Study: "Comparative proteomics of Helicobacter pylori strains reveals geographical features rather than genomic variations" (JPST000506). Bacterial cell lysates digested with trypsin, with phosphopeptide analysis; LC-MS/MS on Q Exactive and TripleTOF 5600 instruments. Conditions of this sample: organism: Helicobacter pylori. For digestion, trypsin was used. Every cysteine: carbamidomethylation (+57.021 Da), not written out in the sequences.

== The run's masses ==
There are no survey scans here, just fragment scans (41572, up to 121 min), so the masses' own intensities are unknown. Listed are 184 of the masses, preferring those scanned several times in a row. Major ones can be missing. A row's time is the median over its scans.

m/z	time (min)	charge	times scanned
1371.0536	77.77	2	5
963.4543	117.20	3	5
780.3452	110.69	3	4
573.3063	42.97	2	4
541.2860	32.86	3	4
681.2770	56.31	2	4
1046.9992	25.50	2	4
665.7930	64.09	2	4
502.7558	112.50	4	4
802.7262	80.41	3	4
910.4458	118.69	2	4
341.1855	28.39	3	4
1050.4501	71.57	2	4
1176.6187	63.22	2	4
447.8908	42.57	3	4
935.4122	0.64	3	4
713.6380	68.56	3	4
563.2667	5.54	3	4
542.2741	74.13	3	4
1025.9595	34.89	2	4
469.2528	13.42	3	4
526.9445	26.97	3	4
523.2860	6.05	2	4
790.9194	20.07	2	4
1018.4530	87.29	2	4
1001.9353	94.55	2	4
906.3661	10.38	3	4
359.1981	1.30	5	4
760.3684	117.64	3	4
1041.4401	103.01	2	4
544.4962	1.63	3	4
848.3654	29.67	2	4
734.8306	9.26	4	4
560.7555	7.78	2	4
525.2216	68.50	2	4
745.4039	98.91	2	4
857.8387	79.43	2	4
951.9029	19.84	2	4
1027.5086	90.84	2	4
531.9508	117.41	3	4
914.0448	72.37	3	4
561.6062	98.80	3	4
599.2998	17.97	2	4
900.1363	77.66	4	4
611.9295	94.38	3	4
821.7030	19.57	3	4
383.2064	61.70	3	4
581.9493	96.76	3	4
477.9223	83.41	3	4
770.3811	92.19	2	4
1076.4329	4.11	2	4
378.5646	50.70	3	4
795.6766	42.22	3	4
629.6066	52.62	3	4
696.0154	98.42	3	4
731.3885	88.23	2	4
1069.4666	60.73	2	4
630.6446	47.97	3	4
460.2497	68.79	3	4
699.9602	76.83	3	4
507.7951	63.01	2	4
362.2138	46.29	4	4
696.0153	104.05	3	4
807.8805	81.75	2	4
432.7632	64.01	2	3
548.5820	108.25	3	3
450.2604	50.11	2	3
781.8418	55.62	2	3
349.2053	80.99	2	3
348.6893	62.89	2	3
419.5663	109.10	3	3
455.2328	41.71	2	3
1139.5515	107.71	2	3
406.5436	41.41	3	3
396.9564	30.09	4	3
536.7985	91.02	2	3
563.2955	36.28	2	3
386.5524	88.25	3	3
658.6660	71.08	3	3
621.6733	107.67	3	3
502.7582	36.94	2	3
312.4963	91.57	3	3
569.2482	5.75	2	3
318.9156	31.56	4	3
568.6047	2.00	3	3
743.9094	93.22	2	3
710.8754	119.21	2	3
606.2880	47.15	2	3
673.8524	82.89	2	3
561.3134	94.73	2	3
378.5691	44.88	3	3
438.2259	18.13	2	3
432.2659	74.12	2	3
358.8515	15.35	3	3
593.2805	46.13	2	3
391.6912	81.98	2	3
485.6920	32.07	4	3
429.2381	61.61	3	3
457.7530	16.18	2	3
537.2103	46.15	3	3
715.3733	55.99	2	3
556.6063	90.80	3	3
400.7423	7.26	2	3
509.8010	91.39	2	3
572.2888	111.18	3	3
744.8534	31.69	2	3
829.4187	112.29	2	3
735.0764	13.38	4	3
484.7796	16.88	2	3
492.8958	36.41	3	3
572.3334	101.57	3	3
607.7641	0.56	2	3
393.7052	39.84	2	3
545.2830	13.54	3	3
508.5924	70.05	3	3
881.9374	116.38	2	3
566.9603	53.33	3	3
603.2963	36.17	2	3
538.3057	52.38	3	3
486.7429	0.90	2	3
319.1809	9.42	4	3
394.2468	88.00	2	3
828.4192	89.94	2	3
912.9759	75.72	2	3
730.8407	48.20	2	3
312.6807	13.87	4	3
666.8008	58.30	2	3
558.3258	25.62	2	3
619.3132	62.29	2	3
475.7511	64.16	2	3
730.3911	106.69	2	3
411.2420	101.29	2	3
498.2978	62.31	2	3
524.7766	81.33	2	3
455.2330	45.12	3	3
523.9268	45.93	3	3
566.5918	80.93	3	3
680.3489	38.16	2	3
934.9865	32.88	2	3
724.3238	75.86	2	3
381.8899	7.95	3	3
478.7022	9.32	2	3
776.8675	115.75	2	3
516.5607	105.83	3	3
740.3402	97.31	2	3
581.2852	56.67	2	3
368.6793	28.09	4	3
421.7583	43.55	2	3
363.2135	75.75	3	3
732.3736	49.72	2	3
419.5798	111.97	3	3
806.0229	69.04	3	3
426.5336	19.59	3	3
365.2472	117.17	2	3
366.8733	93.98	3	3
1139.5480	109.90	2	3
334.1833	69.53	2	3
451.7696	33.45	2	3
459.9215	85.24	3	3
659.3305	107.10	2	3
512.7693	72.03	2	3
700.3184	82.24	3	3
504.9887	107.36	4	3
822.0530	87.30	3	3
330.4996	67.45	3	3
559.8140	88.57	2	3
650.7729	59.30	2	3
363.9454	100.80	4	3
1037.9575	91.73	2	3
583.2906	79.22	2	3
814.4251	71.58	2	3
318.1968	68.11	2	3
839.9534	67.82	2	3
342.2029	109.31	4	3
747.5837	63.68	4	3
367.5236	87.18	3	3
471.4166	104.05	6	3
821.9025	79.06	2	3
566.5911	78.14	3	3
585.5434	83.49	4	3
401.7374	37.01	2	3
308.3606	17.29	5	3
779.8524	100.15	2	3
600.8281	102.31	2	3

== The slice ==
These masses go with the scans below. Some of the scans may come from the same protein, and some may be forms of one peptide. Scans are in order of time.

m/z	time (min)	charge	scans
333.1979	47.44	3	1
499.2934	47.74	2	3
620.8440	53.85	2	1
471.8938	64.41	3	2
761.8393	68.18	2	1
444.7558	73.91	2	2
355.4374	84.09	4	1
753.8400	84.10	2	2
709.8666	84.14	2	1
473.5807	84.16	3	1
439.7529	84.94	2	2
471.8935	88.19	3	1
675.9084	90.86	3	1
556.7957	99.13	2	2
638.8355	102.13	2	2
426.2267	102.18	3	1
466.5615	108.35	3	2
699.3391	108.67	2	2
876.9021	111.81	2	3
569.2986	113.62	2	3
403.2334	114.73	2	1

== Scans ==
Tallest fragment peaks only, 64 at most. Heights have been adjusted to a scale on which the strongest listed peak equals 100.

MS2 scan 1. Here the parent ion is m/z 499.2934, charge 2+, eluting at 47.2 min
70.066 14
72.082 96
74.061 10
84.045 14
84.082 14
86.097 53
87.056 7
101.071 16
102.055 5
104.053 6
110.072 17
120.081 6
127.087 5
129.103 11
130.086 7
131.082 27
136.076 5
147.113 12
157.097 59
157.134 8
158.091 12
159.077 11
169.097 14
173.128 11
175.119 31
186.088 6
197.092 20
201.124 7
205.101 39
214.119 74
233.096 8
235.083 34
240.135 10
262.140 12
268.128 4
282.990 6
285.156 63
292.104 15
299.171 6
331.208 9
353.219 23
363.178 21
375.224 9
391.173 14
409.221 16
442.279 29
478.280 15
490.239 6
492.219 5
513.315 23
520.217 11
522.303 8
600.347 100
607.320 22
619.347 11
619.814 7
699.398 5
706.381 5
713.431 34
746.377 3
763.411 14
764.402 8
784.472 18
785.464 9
Peaks accounted for:
70.066 → immonium P
72.082 → immonium V
86.097 → immonium L/I
87.056 → immonium N
131.082 → internal-SA-CO
158.091 → y1-NH3
159.077 → internal-SA
173.128 → internal-LS-CO
175.119 → y1
186.088 → internal-NA
197.092 → b2-NH3
201.124 → internal-LS
214.119 → b2
268.128 → b3-NH3
285.156 → b3
299.171 → internal-NAL
442.279 → y4
513.315 → y5
600.347 → y6
713.431 → y7
784.472 → y8
Match: VNALSAGPIR
Chance of being right: 0.99
Close rivals: none in contention
From: Enoyl-[acyl-carrier-protein] reductase [NADH] FabI (fabI, O24990)

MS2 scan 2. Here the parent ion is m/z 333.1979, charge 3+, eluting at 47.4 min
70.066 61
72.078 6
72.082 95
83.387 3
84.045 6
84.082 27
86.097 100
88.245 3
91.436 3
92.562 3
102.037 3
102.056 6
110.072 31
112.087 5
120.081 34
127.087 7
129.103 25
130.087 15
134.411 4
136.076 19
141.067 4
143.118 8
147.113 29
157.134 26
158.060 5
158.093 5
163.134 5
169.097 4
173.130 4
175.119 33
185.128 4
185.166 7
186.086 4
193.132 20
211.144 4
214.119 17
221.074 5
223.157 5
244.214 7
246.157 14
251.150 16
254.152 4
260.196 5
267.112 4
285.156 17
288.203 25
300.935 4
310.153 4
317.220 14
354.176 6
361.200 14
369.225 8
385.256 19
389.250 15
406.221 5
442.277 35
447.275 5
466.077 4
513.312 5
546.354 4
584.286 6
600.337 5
The same neutral mass as scan 1, in a different charge state and at about the same time. Recurring here: scan 1's b2, b3, y1, y4 and y5.
Peaks accounted for:
70.066 → immonium P
72.082 → immonium V
86.097 → immonium L/I
112.087 → immonium R-NH3
157.134 → internal-AL-CO
158.093 → y1-NH3
175.119 → y1
185.128 → internal-AL
186.086 → internal-NA
193.132 → y3++
211.144 → internal-PI
214.119 → b2
285.156 → b3
288.203 → y2
385.256 → y3
442.277 → y4
513.312 → y5
Match: VNALSAGPIR
Chance of being right: 0.99
Close rivals: none in contention
From: Enoyl-[acyl-carrier-protein] reductase [NADH] FabI (fabI, O24990)

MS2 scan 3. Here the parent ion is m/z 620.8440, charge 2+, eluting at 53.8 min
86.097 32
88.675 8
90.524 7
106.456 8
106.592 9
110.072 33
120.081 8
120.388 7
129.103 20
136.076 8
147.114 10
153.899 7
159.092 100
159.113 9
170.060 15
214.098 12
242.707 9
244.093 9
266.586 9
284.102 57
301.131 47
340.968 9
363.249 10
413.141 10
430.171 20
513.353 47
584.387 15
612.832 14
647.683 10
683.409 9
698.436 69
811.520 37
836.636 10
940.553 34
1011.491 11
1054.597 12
Peaks accounted for:
86.097 → immonium L/I
129.103 → y1-H2O
147.114 → y1
159.092 → immonium W
244.093 → internal-NE
284.102 → b2-NH3
301.131 → b2
413.141 → b3-NH3
430.171 → b3
513.353 → y4
584.387 → y5
698.436 → y6
811.520 → y7
940.553 → y8
1054.597 → y9
Match: WNEINAPLRK
Chance of being right: 0.99
Close rivals: none in contention
From: Enoyl-[acyl-carrier-protein] reductase [NADH] FabI (fabI, O24990)

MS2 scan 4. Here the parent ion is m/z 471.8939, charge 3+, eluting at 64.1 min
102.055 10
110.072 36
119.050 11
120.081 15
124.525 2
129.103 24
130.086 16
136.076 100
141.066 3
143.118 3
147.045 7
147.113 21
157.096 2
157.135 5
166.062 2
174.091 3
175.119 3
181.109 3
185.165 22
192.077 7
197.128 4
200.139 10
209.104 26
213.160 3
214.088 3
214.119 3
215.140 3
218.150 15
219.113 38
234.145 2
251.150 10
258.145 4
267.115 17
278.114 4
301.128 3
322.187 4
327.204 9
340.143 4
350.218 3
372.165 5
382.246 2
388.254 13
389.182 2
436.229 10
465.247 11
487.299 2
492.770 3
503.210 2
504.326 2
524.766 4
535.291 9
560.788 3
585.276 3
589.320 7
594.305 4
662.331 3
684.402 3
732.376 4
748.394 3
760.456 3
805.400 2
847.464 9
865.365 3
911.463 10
Peaks accounted for:
110.072 → immonium H
129.103 → y1-H2O
130.086 → y1-NH3
136.076 → immonium Y
147.113 → y1
181.109 → internal-AH-CO
200.139 → y2-H2O
209.104 → internal-AH
214.119 → internal-NV
218.150 → y2
267.115 → a2
278.114 → internal-YN
301.128 → internal-HY
340.143 → internal-MAH
372.165 → internal-AHY
388.254 → y4
389.182 → internal-M(ox)GLA
492.770 → y9-CH4SO++
503.210 → b4
524.766 → y9++
535.291 → y5
684.402 → y7-CH4SO
748.394 → y7
847.464 → y8-CH4SO
911.463 → y8
Match: YMAHYNVM(ox)GLAK
Chance of being right: 0.99
Close rivals: none in contention
From: Enoyl-[acyl-carrier-protein] reductase [NADH] FabI (fabI, O24990)

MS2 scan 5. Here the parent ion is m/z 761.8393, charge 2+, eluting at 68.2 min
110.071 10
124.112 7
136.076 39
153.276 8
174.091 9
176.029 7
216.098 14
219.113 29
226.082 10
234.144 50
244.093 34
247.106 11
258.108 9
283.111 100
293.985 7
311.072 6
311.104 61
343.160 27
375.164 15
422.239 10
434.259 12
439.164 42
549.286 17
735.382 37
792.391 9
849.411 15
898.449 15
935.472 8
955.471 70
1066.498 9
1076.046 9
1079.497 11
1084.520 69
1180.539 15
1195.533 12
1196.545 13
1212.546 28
Peaks accounted for:
136.076 → immonium Y
234.144 → y2
247.106 → b2-CH4SO
258.108 → internal-QE
283.111 → a2
311.104 → b2
375.164 → b3-CH4SO
434.259 → y4
439.164 → b3
549.286 → y5
735.382 → y7
898.449 → y8
955.471 → y9
1066.498 → y10-H2O
1084.520 → y10
1195.533 → y11-NH3
1196.545 → y11-NH3 isotope
Match: M(ox)YQEGYSVDSISK
Chance of being right: 0.99
Close rivals: none in contention
From: Helix-turn-helix domain-containing protein (EGM89_07365, A0AB74KKF0)

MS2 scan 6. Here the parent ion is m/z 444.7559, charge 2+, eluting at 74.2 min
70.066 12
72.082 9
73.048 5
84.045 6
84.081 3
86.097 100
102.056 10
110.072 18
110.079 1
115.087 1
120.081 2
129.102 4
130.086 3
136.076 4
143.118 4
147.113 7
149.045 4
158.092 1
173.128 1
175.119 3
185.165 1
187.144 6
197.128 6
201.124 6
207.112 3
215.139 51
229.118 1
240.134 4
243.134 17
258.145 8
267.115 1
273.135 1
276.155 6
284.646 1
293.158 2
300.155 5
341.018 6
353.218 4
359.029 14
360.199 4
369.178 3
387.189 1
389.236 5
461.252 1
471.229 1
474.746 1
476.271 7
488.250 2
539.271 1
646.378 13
Peaks accounted for:
84.045 → immonium E-H2O
84.081 → immonium K-NH3
86.097 → immonium L/I
102.056 → immonium E
129.102 → y1-H2O
130.086 → y1-NH3
147.113 → y1
173.128 → internal-LS-CO
201.124 → internal-LS
215.139 → a2
243.134 → b2
258.145 → y2-H2O
276.155 → y2
300.155 → b3
387.189 → internal-EGLS
389.236 → y3
476.271 → y4
646.378 → y6
Match: LEGLSLEK
Chance of being right: 0.50
Close rivals: LEGISLEK (0.50)
Mass alone cannot separate the I and L versions.
From: Helix-turn-helix domain-containing protein (EGM89_07365, A0AB74KKF0)

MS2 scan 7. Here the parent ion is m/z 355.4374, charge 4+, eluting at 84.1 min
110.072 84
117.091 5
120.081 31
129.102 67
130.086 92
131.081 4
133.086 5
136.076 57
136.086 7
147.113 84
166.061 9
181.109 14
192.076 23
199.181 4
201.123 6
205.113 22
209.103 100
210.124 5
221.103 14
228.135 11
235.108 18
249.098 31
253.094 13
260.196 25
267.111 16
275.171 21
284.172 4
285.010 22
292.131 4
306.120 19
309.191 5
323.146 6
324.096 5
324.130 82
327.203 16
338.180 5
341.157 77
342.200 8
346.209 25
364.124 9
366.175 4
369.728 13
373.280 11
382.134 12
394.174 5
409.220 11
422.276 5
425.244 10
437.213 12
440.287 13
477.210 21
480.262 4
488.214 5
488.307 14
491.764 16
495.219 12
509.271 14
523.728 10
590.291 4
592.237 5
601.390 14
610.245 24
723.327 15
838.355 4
Peaks accounted for:
110.072 → immonium H
129.102 → y1-H2O
130.086 → y1-NH3
147.113 → y1
181.109 → a2
209.103 → b2
253.094 → internal-HD
260.196 → y2
306.120 → b3-H2O
324.130 → b3
342.200 → internal-IDL
364.124 → internal-DEH-H2O
366.175 → internal-HDI
369.728 → y6++
373.280 → y3
382.134 → internal-DEH
409.220 → a4
425.244 → y7-H2O++
437.213 → b4
488.307 → y4
491.764 → y8++
495.219 → internal-IDEH
523.728 → b9++
601.390 → y5
Match: AHDIDEHIDLIK
Chance of being right: 0.99
Close rivals: none in contention
From: dihydropteroate synthase (BB432_05455, A0AAX0RHX2)

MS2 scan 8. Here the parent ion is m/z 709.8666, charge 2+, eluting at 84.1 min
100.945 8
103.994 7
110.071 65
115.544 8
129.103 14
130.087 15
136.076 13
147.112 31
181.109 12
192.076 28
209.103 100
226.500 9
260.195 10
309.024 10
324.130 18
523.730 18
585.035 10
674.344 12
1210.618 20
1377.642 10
The same neutral mass as scan 7, in a different charge state and at about the same time. Shared peaks include that scan's b2, b3, b9++, y1 and y2.
Peaks accounted for:
110.071 → immonium H
129.103 → y1-H2O
130.087 → y1-NH3
147.112 → y1
181.109 → a2
209.103 → b2
260.195 → y2
324.130 → b3
523.730 → b9++
674.344 → y11++
1210.618 → y10
Match: AHDIDEHIDLIK
Chance of being right: 0.99
Close rivals: none in contention
From: dihydropteroate synthase (BB432_05455, A0AAX0RHX2)

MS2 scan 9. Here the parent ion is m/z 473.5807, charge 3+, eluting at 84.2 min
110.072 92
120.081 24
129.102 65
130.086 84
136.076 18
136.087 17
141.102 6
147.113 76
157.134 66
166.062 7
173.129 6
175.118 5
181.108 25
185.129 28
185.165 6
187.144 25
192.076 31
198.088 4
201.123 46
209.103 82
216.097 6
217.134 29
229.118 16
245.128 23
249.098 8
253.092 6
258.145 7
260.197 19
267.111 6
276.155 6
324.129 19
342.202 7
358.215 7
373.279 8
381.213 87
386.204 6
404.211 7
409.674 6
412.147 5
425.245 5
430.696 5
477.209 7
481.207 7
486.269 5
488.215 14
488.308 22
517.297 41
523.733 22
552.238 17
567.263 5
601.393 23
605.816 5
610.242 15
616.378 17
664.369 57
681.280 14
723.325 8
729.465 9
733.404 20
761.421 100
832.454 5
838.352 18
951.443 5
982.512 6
Same neutral mass as scan 7, in a different charge state and at about the same time. The peaks in common include scan 7's b2, b3, b9++, y1, y2, y3, y4 and y5.
Peaks accounted for:
110.072 → immonium H
129.102 → y1-H2O
130.086 → y1-NH3
147.113 → y1
181.108 → a2
187.144 → y3++
209.103 → b2
260.197 → y2
324.129 → b3
342.202 → internal-IDL
373.279 → y3
409.674 → b7++
425.245 → y7-H2O++
481.207 → internal-HDID
488.308 → y4
523.733 → b9++
552.238 → b5
601.393 → y5
605.816 → y10++
681.280 → b6
982.512 → y8
Match: AHDIDEHIDLIK
Chance of being right: 0.99
Close rivals: none in contention
From: dihydropteroate synthase (BB432_05455, A0AAX0RHX2)

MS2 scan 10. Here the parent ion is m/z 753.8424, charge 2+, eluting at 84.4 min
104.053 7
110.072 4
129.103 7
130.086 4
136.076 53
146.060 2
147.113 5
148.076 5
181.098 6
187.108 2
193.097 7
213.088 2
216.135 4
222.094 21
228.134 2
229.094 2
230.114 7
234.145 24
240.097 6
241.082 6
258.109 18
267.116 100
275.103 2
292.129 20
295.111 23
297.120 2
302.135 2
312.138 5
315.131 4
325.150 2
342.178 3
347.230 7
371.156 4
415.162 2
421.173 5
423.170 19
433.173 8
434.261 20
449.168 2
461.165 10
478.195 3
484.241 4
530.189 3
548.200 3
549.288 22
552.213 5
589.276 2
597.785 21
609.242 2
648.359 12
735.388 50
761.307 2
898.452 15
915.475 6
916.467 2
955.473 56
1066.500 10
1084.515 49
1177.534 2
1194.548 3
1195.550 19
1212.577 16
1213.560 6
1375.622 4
Against scan 5, the neutral mass is about 15.99 Da lighter. Recurring here: that scan's y2, y4, y5, y7, y8, y9 and y10. Shifted by that mass: scan 5's b2 to 295.111, b3 to 423.170.
Peaks accounted for:
104.053 → immonium M
129.103 → y1-H2O
130.086 → y1-NH3
136.076 → immonium Y
147.113 → y1
187.108 → internal-SV
216.135 → y2-H2O
230.114 → internal-QE-CO
234.145 → y2
240.097 → internal-QE-H2O
258.109 → internal-QE
267.116 → a2
292.129 → internal-YQ
295.111 → b2
297.120 → internal-QEG-H2O
302.135 → internal-SVD
315.131 → internal-QEG
347.230 → y3
421.173 → internal-YQE
423.170 → b3
434.261 → y4
478.195 → internal-YQEG
549.288 → y5
552.213 → b4
597.785 → y11-H2O++
648.359 → y6
735.388 → y7
898.452 → y8
955.473 → y9
1066.500 → y10-H2O
1084.515 → y10
1195.550 → y11-NH3
1212.577 → y11
Match: MYQEGYSVDSISK
Chance of being right: 0.99
Close rivals: none in contention
From: Helix-turn-helix domain-containing protein (EGM89_07365, A0AB74KKF0)

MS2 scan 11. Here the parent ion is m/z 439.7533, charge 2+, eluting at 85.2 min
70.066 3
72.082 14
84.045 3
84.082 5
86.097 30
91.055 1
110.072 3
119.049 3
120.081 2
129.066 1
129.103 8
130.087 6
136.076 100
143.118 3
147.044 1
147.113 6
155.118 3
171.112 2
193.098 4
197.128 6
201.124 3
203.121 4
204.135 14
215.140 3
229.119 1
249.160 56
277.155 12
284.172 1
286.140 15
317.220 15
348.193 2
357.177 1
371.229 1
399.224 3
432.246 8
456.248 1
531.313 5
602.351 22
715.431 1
Peaks accounted for:
72.082 → immonium V
84.082 → immonium K-NH3
86.097 → immonium L/I
129.103 → y1-H2O
130.087 → y1-NH3
136.076 → immonium Y
143.118 → internal-AV-CO
147.113 → y1
171.112 → internal-AV
201.124 → internal-DL-CO
204.135 → y2
229.119 → internal-DL
249.160 → a2
277.155 → b2
286.140 → internal-AVD
317.220 → y3
348.193 → b3
399.224 → internal-LAVD
432.246 → y4
531.313 → y5
602.351 → y6
715.431 → y7
Match: YLAVDLGK
Chance of being right: 0.99
Close rivals: none in contention
From: Enoyl-[acyl-carrier-protein] reductase [NADH] FabI (fabI, O24990)

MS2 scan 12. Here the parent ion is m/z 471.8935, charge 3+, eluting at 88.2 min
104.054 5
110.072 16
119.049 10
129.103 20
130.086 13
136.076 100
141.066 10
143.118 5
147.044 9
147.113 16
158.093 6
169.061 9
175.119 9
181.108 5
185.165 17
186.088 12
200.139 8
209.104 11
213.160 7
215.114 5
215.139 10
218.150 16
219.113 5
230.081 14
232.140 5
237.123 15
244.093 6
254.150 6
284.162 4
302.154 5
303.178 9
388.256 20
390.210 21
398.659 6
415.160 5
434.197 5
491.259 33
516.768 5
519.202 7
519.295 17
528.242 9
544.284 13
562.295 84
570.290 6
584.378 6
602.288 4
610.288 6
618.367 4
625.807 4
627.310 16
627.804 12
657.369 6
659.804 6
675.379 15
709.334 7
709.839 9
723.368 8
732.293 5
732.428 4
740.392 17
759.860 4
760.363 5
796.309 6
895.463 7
The same precursor as scan 4, but 24 min later. A modification may sit on another residue here, which would move the fragments between the two sites. Recurring here: scan 4's y1, y2 and y4.
Peaks accounted for:
104.054 → immonium M
110.072 → immonium H
129.103 → y1-H2O
130.086 → y1-NH3
136.076 → immonium Y
147.113 → y1
200.139 → y2-H2O
218.150 → y2
302.154 → internal-MGL
388.256 → y4
398.659 → b6++
516.768 → y9++
519.202 → b4
519.295 → y5
618.367 → y6
625.807 → y11++
796.309 → b6
895.463 → y8
Match: YM(ox)AHYNVMGLAK
Chance of being right: 0.99
Close rivals: none in contention
From: Enoyl-[acyl-carrier-protein] reductase [NADH] FabI (fabI, O24990)
Probable co-eluting peptide: VLDQGNIIATSAGR, charge 3, m/z 472.26; its peaks: y1 175.119, b2 213.160, y2 232.140, y3 303.178, y4 390.210, y5 491.259, y6 562.295, b6 627.310, y7 675.379, b7 740.392

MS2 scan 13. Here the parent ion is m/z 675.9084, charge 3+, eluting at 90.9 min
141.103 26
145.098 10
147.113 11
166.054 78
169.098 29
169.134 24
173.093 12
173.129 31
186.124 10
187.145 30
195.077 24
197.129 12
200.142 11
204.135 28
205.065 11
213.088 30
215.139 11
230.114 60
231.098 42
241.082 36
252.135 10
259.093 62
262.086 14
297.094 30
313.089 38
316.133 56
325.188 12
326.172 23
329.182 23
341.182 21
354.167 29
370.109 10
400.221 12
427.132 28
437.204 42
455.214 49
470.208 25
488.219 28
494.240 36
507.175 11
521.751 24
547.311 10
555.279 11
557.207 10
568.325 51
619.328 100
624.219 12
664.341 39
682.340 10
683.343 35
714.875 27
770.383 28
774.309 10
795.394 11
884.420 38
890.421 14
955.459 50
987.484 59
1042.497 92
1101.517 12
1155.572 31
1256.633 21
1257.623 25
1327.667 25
Peaks accounted for: nothing assigned
Match: not identified
Some peaks fit a peptide that may have been co-isolated: EEITQVATISANSDHNIGK, charge 3, m/z 676.34; its peaks: y1 147.113, y2 204.135, b2 259.093, y6 683.343, y7 770.383, y8 884.420, y9 955.459, y10 1042.497, y11 1155.572, y13 1327.667

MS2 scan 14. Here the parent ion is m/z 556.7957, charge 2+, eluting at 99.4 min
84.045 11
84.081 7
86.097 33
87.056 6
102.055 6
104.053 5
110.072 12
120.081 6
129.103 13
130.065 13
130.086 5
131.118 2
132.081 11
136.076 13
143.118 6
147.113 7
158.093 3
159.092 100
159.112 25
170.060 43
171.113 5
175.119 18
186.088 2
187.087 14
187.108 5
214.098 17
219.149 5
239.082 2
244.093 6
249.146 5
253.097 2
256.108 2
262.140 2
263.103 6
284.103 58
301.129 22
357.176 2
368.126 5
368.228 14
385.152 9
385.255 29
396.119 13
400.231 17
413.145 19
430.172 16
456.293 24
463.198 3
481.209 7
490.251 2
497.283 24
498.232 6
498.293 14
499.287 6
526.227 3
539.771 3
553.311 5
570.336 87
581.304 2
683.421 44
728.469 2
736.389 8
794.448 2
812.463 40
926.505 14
Against scan 3, this peptide measures about 128.10 Da lighter. The peaks in common include scan 3's b2 and b3. Shifted by that mass: scan 3's y4 to 385.255 (y3 here), y5 to 456.293 (y4 here), y6 to 570.336 (y5 here), y7 to 683.421 (y6 here), y8 to 812.463 (y7 here).
Peaks accounted for:
84.045 → immonium E-H2O
86.097 → immonium L/I
87.056 → immonium N
102.055 → immonium E
158.093 → y1-NH3
159.092 → immonium W
175.119 → y1
186.088 → internal-NA
244.093 → internal-NE
284.103 → b2-NH3
301.129 → b2
357.176 → internal-NEI
368.228 → y3-NH3
385.255 → y3
413.145 → b3-NH3
430.172 → b3
456.293 → y4
526.227 → b4-NH3
553.311 → y5-NH3
570.336 → y5
683.421 → y6
794.448 → y7-H2O
812.463 → y7
926.505 → y8
Match: WNEINAPLR
Chance of being right: 0.99
Close rivals: none in contention
From: Enoyl-[acyl-carrier-protein] reductase [NADH] FabI (fabI, O24990)

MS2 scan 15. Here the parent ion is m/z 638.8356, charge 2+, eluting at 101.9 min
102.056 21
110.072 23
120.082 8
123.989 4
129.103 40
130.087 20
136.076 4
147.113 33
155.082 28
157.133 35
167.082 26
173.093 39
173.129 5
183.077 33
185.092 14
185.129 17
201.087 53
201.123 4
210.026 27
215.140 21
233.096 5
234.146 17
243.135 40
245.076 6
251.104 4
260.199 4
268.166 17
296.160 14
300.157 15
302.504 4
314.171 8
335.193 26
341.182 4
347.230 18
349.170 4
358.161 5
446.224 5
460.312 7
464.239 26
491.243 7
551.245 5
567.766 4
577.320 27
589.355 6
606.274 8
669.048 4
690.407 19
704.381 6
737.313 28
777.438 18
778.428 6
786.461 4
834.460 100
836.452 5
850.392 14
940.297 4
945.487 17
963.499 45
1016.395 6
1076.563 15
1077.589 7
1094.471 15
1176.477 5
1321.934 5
Peaks accounted for:
102.056 → a1
129.103 → y1-H2O
130.087 → y1-NH3
147.113 → y1
157.133 → internal-AL-CO
173.093 → a2
173.129 → internal-SL-CO
183.077 → b2-H2O
185.129 → internal-AL
201.087 → b2
201.123 → internal-SL
215.140 → internal-LE-CO
234.146 → y2
243.135 → internal-LE
296.160 → b3-H2O
300.157 → internal-LEG
314.171 → b3
335.193 → y3
446.224 → y4-H2O
464.239 → y4
577.320 → y5
690.407 → y6
777.438 → y7
834.460 → y8
945.487 → y9-H2O
963.499 → y9
Match: EALEGSLLETSK
Chance of being right: 0.99
Close rivals: none in contention
From: Enoyl-[acyl-carrier-protein] reductase [NADH] FabI (fabI, O24990)

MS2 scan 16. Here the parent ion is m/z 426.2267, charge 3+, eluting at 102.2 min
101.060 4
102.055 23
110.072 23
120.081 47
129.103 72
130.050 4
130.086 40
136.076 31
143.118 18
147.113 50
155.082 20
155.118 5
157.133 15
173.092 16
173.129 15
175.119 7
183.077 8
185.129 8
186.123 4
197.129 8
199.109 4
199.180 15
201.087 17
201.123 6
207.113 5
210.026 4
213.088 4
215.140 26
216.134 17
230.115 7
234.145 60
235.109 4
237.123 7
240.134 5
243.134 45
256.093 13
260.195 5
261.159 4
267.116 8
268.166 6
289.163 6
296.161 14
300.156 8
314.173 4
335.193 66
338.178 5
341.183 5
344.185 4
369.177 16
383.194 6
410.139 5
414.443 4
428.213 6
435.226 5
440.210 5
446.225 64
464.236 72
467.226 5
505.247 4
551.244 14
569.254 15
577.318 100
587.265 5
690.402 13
Same neutral mass as scan 15, at another charge and at about the same time. Recurring here: scan 15's b2, b3, y1, y2, y3, y4, y5 and y6.
Peaks accounted for:
102.055 → a1
129.103 → y1-H2O
130.086 → y1-NH3
147.113 → y1
157.133 → internal-AL-CO
173.092 → a2
173.129 → internal-SL-CO
183.077 → b2-H2O
185.129 → internal-AL
201.087 → b2
201.123 → internal-SL
215.140 → internal-LE-CO
216.134 → y2-H2O
234.145 → y2
243.134 → internal-LE
289.163 → y5++
296.161 → b3-H2O
300.156 → internal-LEG
314.173 → b3
335.193 → y3
446.225 → y4-H2O
464.236 → y4
569.254 → b6-H2O
577.318 → y5
587.265 → b6
690.402 → y6
Match: EALEGSLLETSK
Chance of being right: 0.99
Close rivals: none in contention
From: Enoyl-[acyl-carrier-protein] reductase [NADH] FabI (fabI, O24990)

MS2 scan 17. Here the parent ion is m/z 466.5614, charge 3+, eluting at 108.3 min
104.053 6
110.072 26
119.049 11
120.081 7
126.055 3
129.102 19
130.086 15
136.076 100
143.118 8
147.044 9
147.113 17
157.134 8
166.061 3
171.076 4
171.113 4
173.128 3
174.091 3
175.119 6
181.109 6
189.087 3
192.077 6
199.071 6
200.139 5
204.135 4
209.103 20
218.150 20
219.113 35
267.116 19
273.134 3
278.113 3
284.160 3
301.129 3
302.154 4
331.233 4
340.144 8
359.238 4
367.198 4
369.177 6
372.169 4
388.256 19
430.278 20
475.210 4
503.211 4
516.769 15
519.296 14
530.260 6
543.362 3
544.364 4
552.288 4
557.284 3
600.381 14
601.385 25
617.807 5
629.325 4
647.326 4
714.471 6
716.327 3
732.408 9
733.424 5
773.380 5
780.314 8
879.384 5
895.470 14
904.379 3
Relative to scan 12, this peptide measures about 16.00 Da lighter. Shared peaks include scan 12's y1, y2, y4, y5, y8 and y9++. Shifted by that mass, divided by the ion's charge: scan 12's b4 to 503.211, b6 to 780.314, y11++ to 617.807.
Peaks accounted for:
104.053 → immonium M
110.072 → immonium H
129.102 → y1-H2O
130.086 → y1-NH3
136.076 → immonium Y
143.118 → internal-GL-CO
147.113 → y1
171.113 → internal-GL
181.109 → internal-AH-CO
200.139 → y2-H2O
209.103 → internal-AH
218.150 → y2
267.116 → a2
273.134 → internal-HY-CO
278.113 → internal-YN
301.129 → internal-HY
302.154 → internal-MGL
331.233 → y3
340.144 → internal-MAH
372.169 → internal-AHY
388.256 → y4
475.210 → a4
503.211 → b4
516.769 → y9++
519.296 → y5
552.288 → y10++
617.807 → y11++
732.408 → y7
780.314 → b6
879.384 → b7
895.470 → y8
Match: YMAHYNVMGLAK
Chance of being right: 0.99
Close rivals: none in contention
From: Enoyl-[acyl-carrier-protein] reductase [NADH] FabI (fabI, O24990)
Probable co-eluting peptide: ESIGIAALR, charge 2, m/z 465.27; its peaks: y1 175.119, y3 359.238, y4 430.278, y5 543.362, y6 600.381

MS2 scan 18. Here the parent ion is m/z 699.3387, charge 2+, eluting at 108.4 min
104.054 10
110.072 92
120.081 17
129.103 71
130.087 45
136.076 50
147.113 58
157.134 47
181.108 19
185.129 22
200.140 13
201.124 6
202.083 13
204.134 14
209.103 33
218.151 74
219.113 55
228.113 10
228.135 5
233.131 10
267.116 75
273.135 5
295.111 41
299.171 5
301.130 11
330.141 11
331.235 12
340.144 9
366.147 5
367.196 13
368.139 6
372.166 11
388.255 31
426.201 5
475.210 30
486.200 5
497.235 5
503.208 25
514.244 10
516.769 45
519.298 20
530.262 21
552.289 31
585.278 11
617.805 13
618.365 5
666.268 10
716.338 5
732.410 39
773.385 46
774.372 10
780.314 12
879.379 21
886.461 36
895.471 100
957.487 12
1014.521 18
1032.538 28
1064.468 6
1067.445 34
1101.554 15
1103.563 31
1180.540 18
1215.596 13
Same neutral mass as scan 17, at another charge and at about the same time. Recurring here: that scan's y3, y4, y5, y7, y8, y9++, y10++ and y11++.
Peaks accounted for:
104.054 → immonium M
110.072 → immonium H
129.103 → y1-H2O
130.087 → y1-NH3
136.076 → immonium Y
147.113 → y1
157.134 → internal-LA-CO
181.108 → internal-AH-CO
185.129 → internal-LA
200.140 → y2-H2O
201.124 → y2-NH3
209.103 → internal-AH
218.151 → y2
267.116 → a2
273.135 → internal-HY-CO
295.111 → b2
301.130 → internal-HY
331.235 → y3
340.144 → internal-MAH
366.147 → b3
372.166 → internal-AHY
388.255 → y4
475.210 → a4
503.208 → b4
514.244 → internal-HYNV
516.769 → y9++
519.298 → y5
552.289 → y10++
617.805 → y11++
618.365 → y6
666.268 → b5
732.410 → y7
780.314 → b6
879.379 → b7
895.471 → y8
1032.538 → y9
1067.445 → b9
1103.563 → y10
1180.540 → b10
Match: YMAHYNVMGLAK
Chance of being right: 0.99
Close rivals: none in contention
From: Enoyl-[acyl-carrier-protein] reductase [NADH] FabI (fabI, O24990)

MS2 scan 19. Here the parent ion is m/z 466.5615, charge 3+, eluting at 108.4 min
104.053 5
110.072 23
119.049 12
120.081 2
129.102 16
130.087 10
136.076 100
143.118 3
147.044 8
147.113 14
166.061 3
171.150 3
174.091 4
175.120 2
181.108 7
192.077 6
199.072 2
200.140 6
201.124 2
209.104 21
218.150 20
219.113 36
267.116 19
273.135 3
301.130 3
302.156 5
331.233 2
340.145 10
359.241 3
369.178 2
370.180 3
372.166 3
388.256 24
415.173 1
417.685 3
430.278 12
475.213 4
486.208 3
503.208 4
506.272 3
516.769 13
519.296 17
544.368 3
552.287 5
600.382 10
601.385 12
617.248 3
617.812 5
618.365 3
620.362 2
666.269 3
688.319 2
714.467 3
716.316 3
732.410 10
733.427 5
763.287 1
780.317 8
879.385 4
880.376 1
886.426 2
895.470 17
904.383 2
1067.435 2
Same neutral mass as scan 18, in a different charge state and at about the same time. Shared peaks include that scan's y4, y5, y6, y7, y8, y9++, y10++ and y11++.
Peaks accounted for:
104.053 → immonium M
110.072 → immonium H
129.102 → y1-H2O
130.087 → y1-NH3
136.076 → immonium Y
147.113 → y1
181.108 → internal-AH-CO
200.140 → y2-H2O
201.124 → y2-NH3
209.104 → internal-AH
218.150 → y2
267.116 → a2
273.135 → internal-HY-CO
301.130 → internal-HY
302.156 → internal-MGL
331.233 → y3
340.145 → internal-MAH
372.166 → internal-AHY
388.256 → y4
415.173 → internal-HYN
475.213 → a4
486.208 → internal-AHYN
503.208 → b4
516.769 → y9++
519.296 → y5
552.287 → y10++
617.812 → y11++
618.365 → y6
666.269 → b5
732.410 → y7
763.287 → b6-NH3
780.317 → b6
879.385 → b7
895.470 → y8
1067.435 → b9
Match: YMAHYNVMGLAK
Chance of being right: 0.99
Close rivals: none in contention
From: Enoyl-[acyl-carrier-protein] reductase [NADH] FabI (fabI, O24990)

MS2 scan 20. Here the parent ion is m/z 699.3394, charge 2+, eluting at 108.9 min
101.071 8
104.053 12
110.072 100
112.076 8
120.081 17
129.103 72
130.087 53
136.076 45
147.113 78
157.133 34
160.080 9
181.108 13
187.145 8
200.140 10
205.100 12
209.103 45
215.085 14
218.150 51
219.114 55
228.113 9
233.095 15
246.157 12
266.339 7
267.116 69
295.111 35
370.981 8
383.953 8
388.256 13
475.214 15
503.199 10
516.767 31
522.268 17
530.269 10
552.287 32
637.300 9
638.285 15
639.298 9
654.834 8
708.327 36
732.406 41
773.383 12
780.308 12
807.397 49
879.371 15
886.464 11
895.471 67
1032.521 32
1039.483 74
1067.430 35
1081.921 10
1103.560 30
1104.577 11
Same precursor as scan 18. The peaks in common include scan 18's y2, y4, y7, y8, y9, y9++, y10 and y10++.
Peaks accounted for:
104.053 → immonium M
110.072 → immonium H
129.103 → y1-H2O
130.087 → y1-NH3
136.076 → immonium Y
147.113 → y1
181.108 → internal-AH-CO
200.140 → y2-H2O
209.103 → internal-AH
218.150 → y2
267.116 → a2
295.111 → b2
388.256 → y4
475.214 → a4
503.199 → b4
516.767 → y9++
552.287 → y10++
732.406 → y7
780.308 → b6
879.371 → b7
895.471 → y8
1032.521 → y9
1067.430 → b9
1103.560 → y10
Match: YMAHYNVMGLAK
Chance of being right: 0.99
Close rivals: none in contention
From: Enoyl-[acyl-carrier-protein] reductase [NADH] FabI (fabI, O24990)

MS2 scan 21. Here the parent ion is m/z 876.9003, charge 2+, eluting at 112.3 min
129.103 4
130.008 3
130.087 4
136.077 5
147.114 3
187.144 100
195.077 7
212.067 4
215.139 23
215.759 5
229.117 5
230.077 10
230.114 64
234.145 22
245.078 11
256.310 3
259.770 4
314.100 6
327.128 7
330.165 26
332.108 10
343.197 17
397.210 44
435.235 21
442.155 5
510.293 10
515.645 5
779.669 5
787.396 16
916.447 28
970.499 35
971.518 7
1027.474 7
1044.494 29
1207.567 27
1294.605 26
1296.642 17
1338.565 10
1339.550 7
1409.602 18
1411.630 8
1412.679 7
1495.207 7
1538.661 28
Peaks accounted for:
129.103 → y1-H2O
130.087 → y1-NH3
136.077 → immonium Y
147.114 → y1
187.144 → a2
215.139 → b2
229.117 → internal-LD
234.145 → y2
245.078 → internal-DE
314.100 → internal-DES-H2O
330.165 → b3
332.108 → internal-DES
397.210 → y3
510.293 → y4
787.396 → y6
916.447 → y7
1027.474 → y8-NH3
1044.494 → y8
1207.567 → y9
1294.605 → y10
1338.565 → b11-H2O
1339.550 → b11-NH3
1538.661 → y12
Match: TLDESYQENYIYSK
Chance of being right: 0.50
Close rivals: TLDESYQENYLYSK (0.50)
Mass alone cannot separate the I and L versions.
From: Helix-turn-helix domain-containing protein (EGM89_07365, A0AB74KKF0)

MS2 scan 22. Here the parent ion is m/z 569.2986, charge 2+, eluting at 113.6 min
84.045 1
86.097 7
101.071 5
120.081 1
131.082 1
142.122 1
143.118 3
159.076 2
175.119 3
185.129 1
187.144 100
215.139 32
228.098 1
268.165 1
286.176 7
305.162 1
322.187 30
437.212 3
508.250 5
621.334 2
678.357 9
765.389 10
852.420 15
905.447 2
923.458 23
Peaks accounted for:
86.097 → immonium L/I
120.081 → immonium F
131.082 → internal-AS-CO
159.076 → internal-AS
175.119 → y1
185.129 → internal-LA
187.144 → a2
215.139 → b2
268.165 → b3-H2O
286.176 → b3
305.162 → y2-NH3
322.187 → y2
437.212 → y3
508.250 → y4
621.334 → y5
678.357 → y6
765.389 → y7
852.420 → y8
905.447 → y9-H2O
923.458 → y9
Match: TLASSGIADFR
Chance of being right: 0.99
Close rivals: none in contention
From: Enoyl-[acyl-carrier-protein] reductase [NADH] FabI (fabI, O24990)

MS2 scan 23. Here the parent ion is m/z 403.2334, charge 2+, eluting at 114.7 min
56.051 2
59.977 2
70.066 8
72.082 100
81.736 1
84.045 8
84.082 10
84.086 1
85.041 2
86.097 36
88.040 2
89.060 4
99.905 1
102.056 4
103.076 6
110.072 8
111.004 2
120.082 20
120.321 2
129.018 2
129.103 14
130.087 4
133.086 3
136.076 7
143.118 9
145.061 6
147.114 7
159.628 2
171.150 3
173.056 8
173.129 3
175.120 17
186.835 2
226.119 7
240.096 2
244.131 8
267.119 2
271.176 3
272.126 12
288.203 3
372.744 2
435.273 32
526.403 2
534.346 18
Peaks accounted for:
72.082 → immonium V
86.097 → immonium L/I
88.040 → a1
120.082 → immonium F
145.061 → a2
173.056 → b2
175.120 → y1
244.131 → a3
271.176 → y2-NH3
272.126 → b3
288.203 → y2
435.273 → y3
534.346 → y4
Match: DGVVFLR
Chance of being right: 0.95
Close rivals: none in contention
From: Flagella basal body P-ring formation protein FlgA (flgA, A0A438ZI15)

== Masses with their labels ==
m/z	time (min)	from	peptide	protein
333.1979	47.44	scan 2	VNALSAGPIR	fabI
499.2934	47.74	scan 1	VNALSAGPIR	fabI
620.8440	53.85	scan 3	WNEINAPLRK	fabI
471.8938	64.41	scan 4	YMAHYNVM(ox)GLAK	fabI
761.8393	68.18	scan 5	M(ox)YQEGYSVDSISK	Helix-turn-helix domain-containing protein (A0AB74KKF0)
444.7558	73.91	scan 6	LEGLSLEK (I or L uncertain)	Helix-turn-helix domain-containing protein (A0AB74KKF0)
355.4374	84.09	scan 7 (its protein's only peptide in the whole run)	AHDIDEHIDLIK	dihydropteroate synthase (A0AAX0RHX2) (rests on one peptide)
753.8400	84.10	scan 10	MYQEGYSVDSISK	Helix-turn-helix domain-containing protein (A0AB74KKF0)
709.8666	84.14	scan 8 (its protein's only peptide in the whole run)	AHDIDEHIDLIK	dihydropteroate synthase (A0AAX0RHX2) (rests on one peptide)
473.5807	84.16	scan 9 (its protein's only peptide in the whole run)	AHDIDEHIDLIK	dihydropteroate synthase (A0AAX0RHX2) (rests on one peptide)
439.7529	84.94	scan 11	YLAVDLGK	fabI
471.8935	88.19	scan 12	YM(ox)AHYNVMGLAK	fabI
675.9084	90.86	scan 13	unassigned	-
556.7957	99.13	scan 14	WNEINAPLR	fabI
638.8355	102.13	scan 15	EALEGSLLETSK	fabI
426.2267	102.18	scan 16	EALEGSLLETSK	fabI
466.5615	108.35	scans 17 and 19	YMAHYNVMGLAK	fabI
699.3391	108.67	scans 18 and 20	YMAHYNVMGLAK	fabI
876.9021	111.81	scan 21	TLDESYQENYIYSK (I or L uncertain)	Helix-turn-helix domain-containing protein (A0AB74KKF0)
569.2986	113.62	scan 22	TLASSGIADFR	fabI
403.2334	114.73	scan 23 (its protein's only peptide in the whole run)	DGVVFLR	flgA (rests on one peptide)

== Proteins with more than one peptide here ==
- Scans 1, 2, 3, 4, 11, 12, 14, 15, 16, 17, 18, 19, 20 and 22: 7 peptides of Enoyl-[acyl-carrier-protein] reductase [NADH] FabI (fabI, O24990). These scans cover residues 98-109, 151-162, 171-178, 183-203 and 208-217 of its 275 residues.
- Scans 5, 6, 10 and 21: 3 peptides of Helix-turn-helix domain-containing protein (EGM89_07365, A0AB74KKF0). These scans cover residues 43-56, 65-72 and 136-148 of its 168 residues.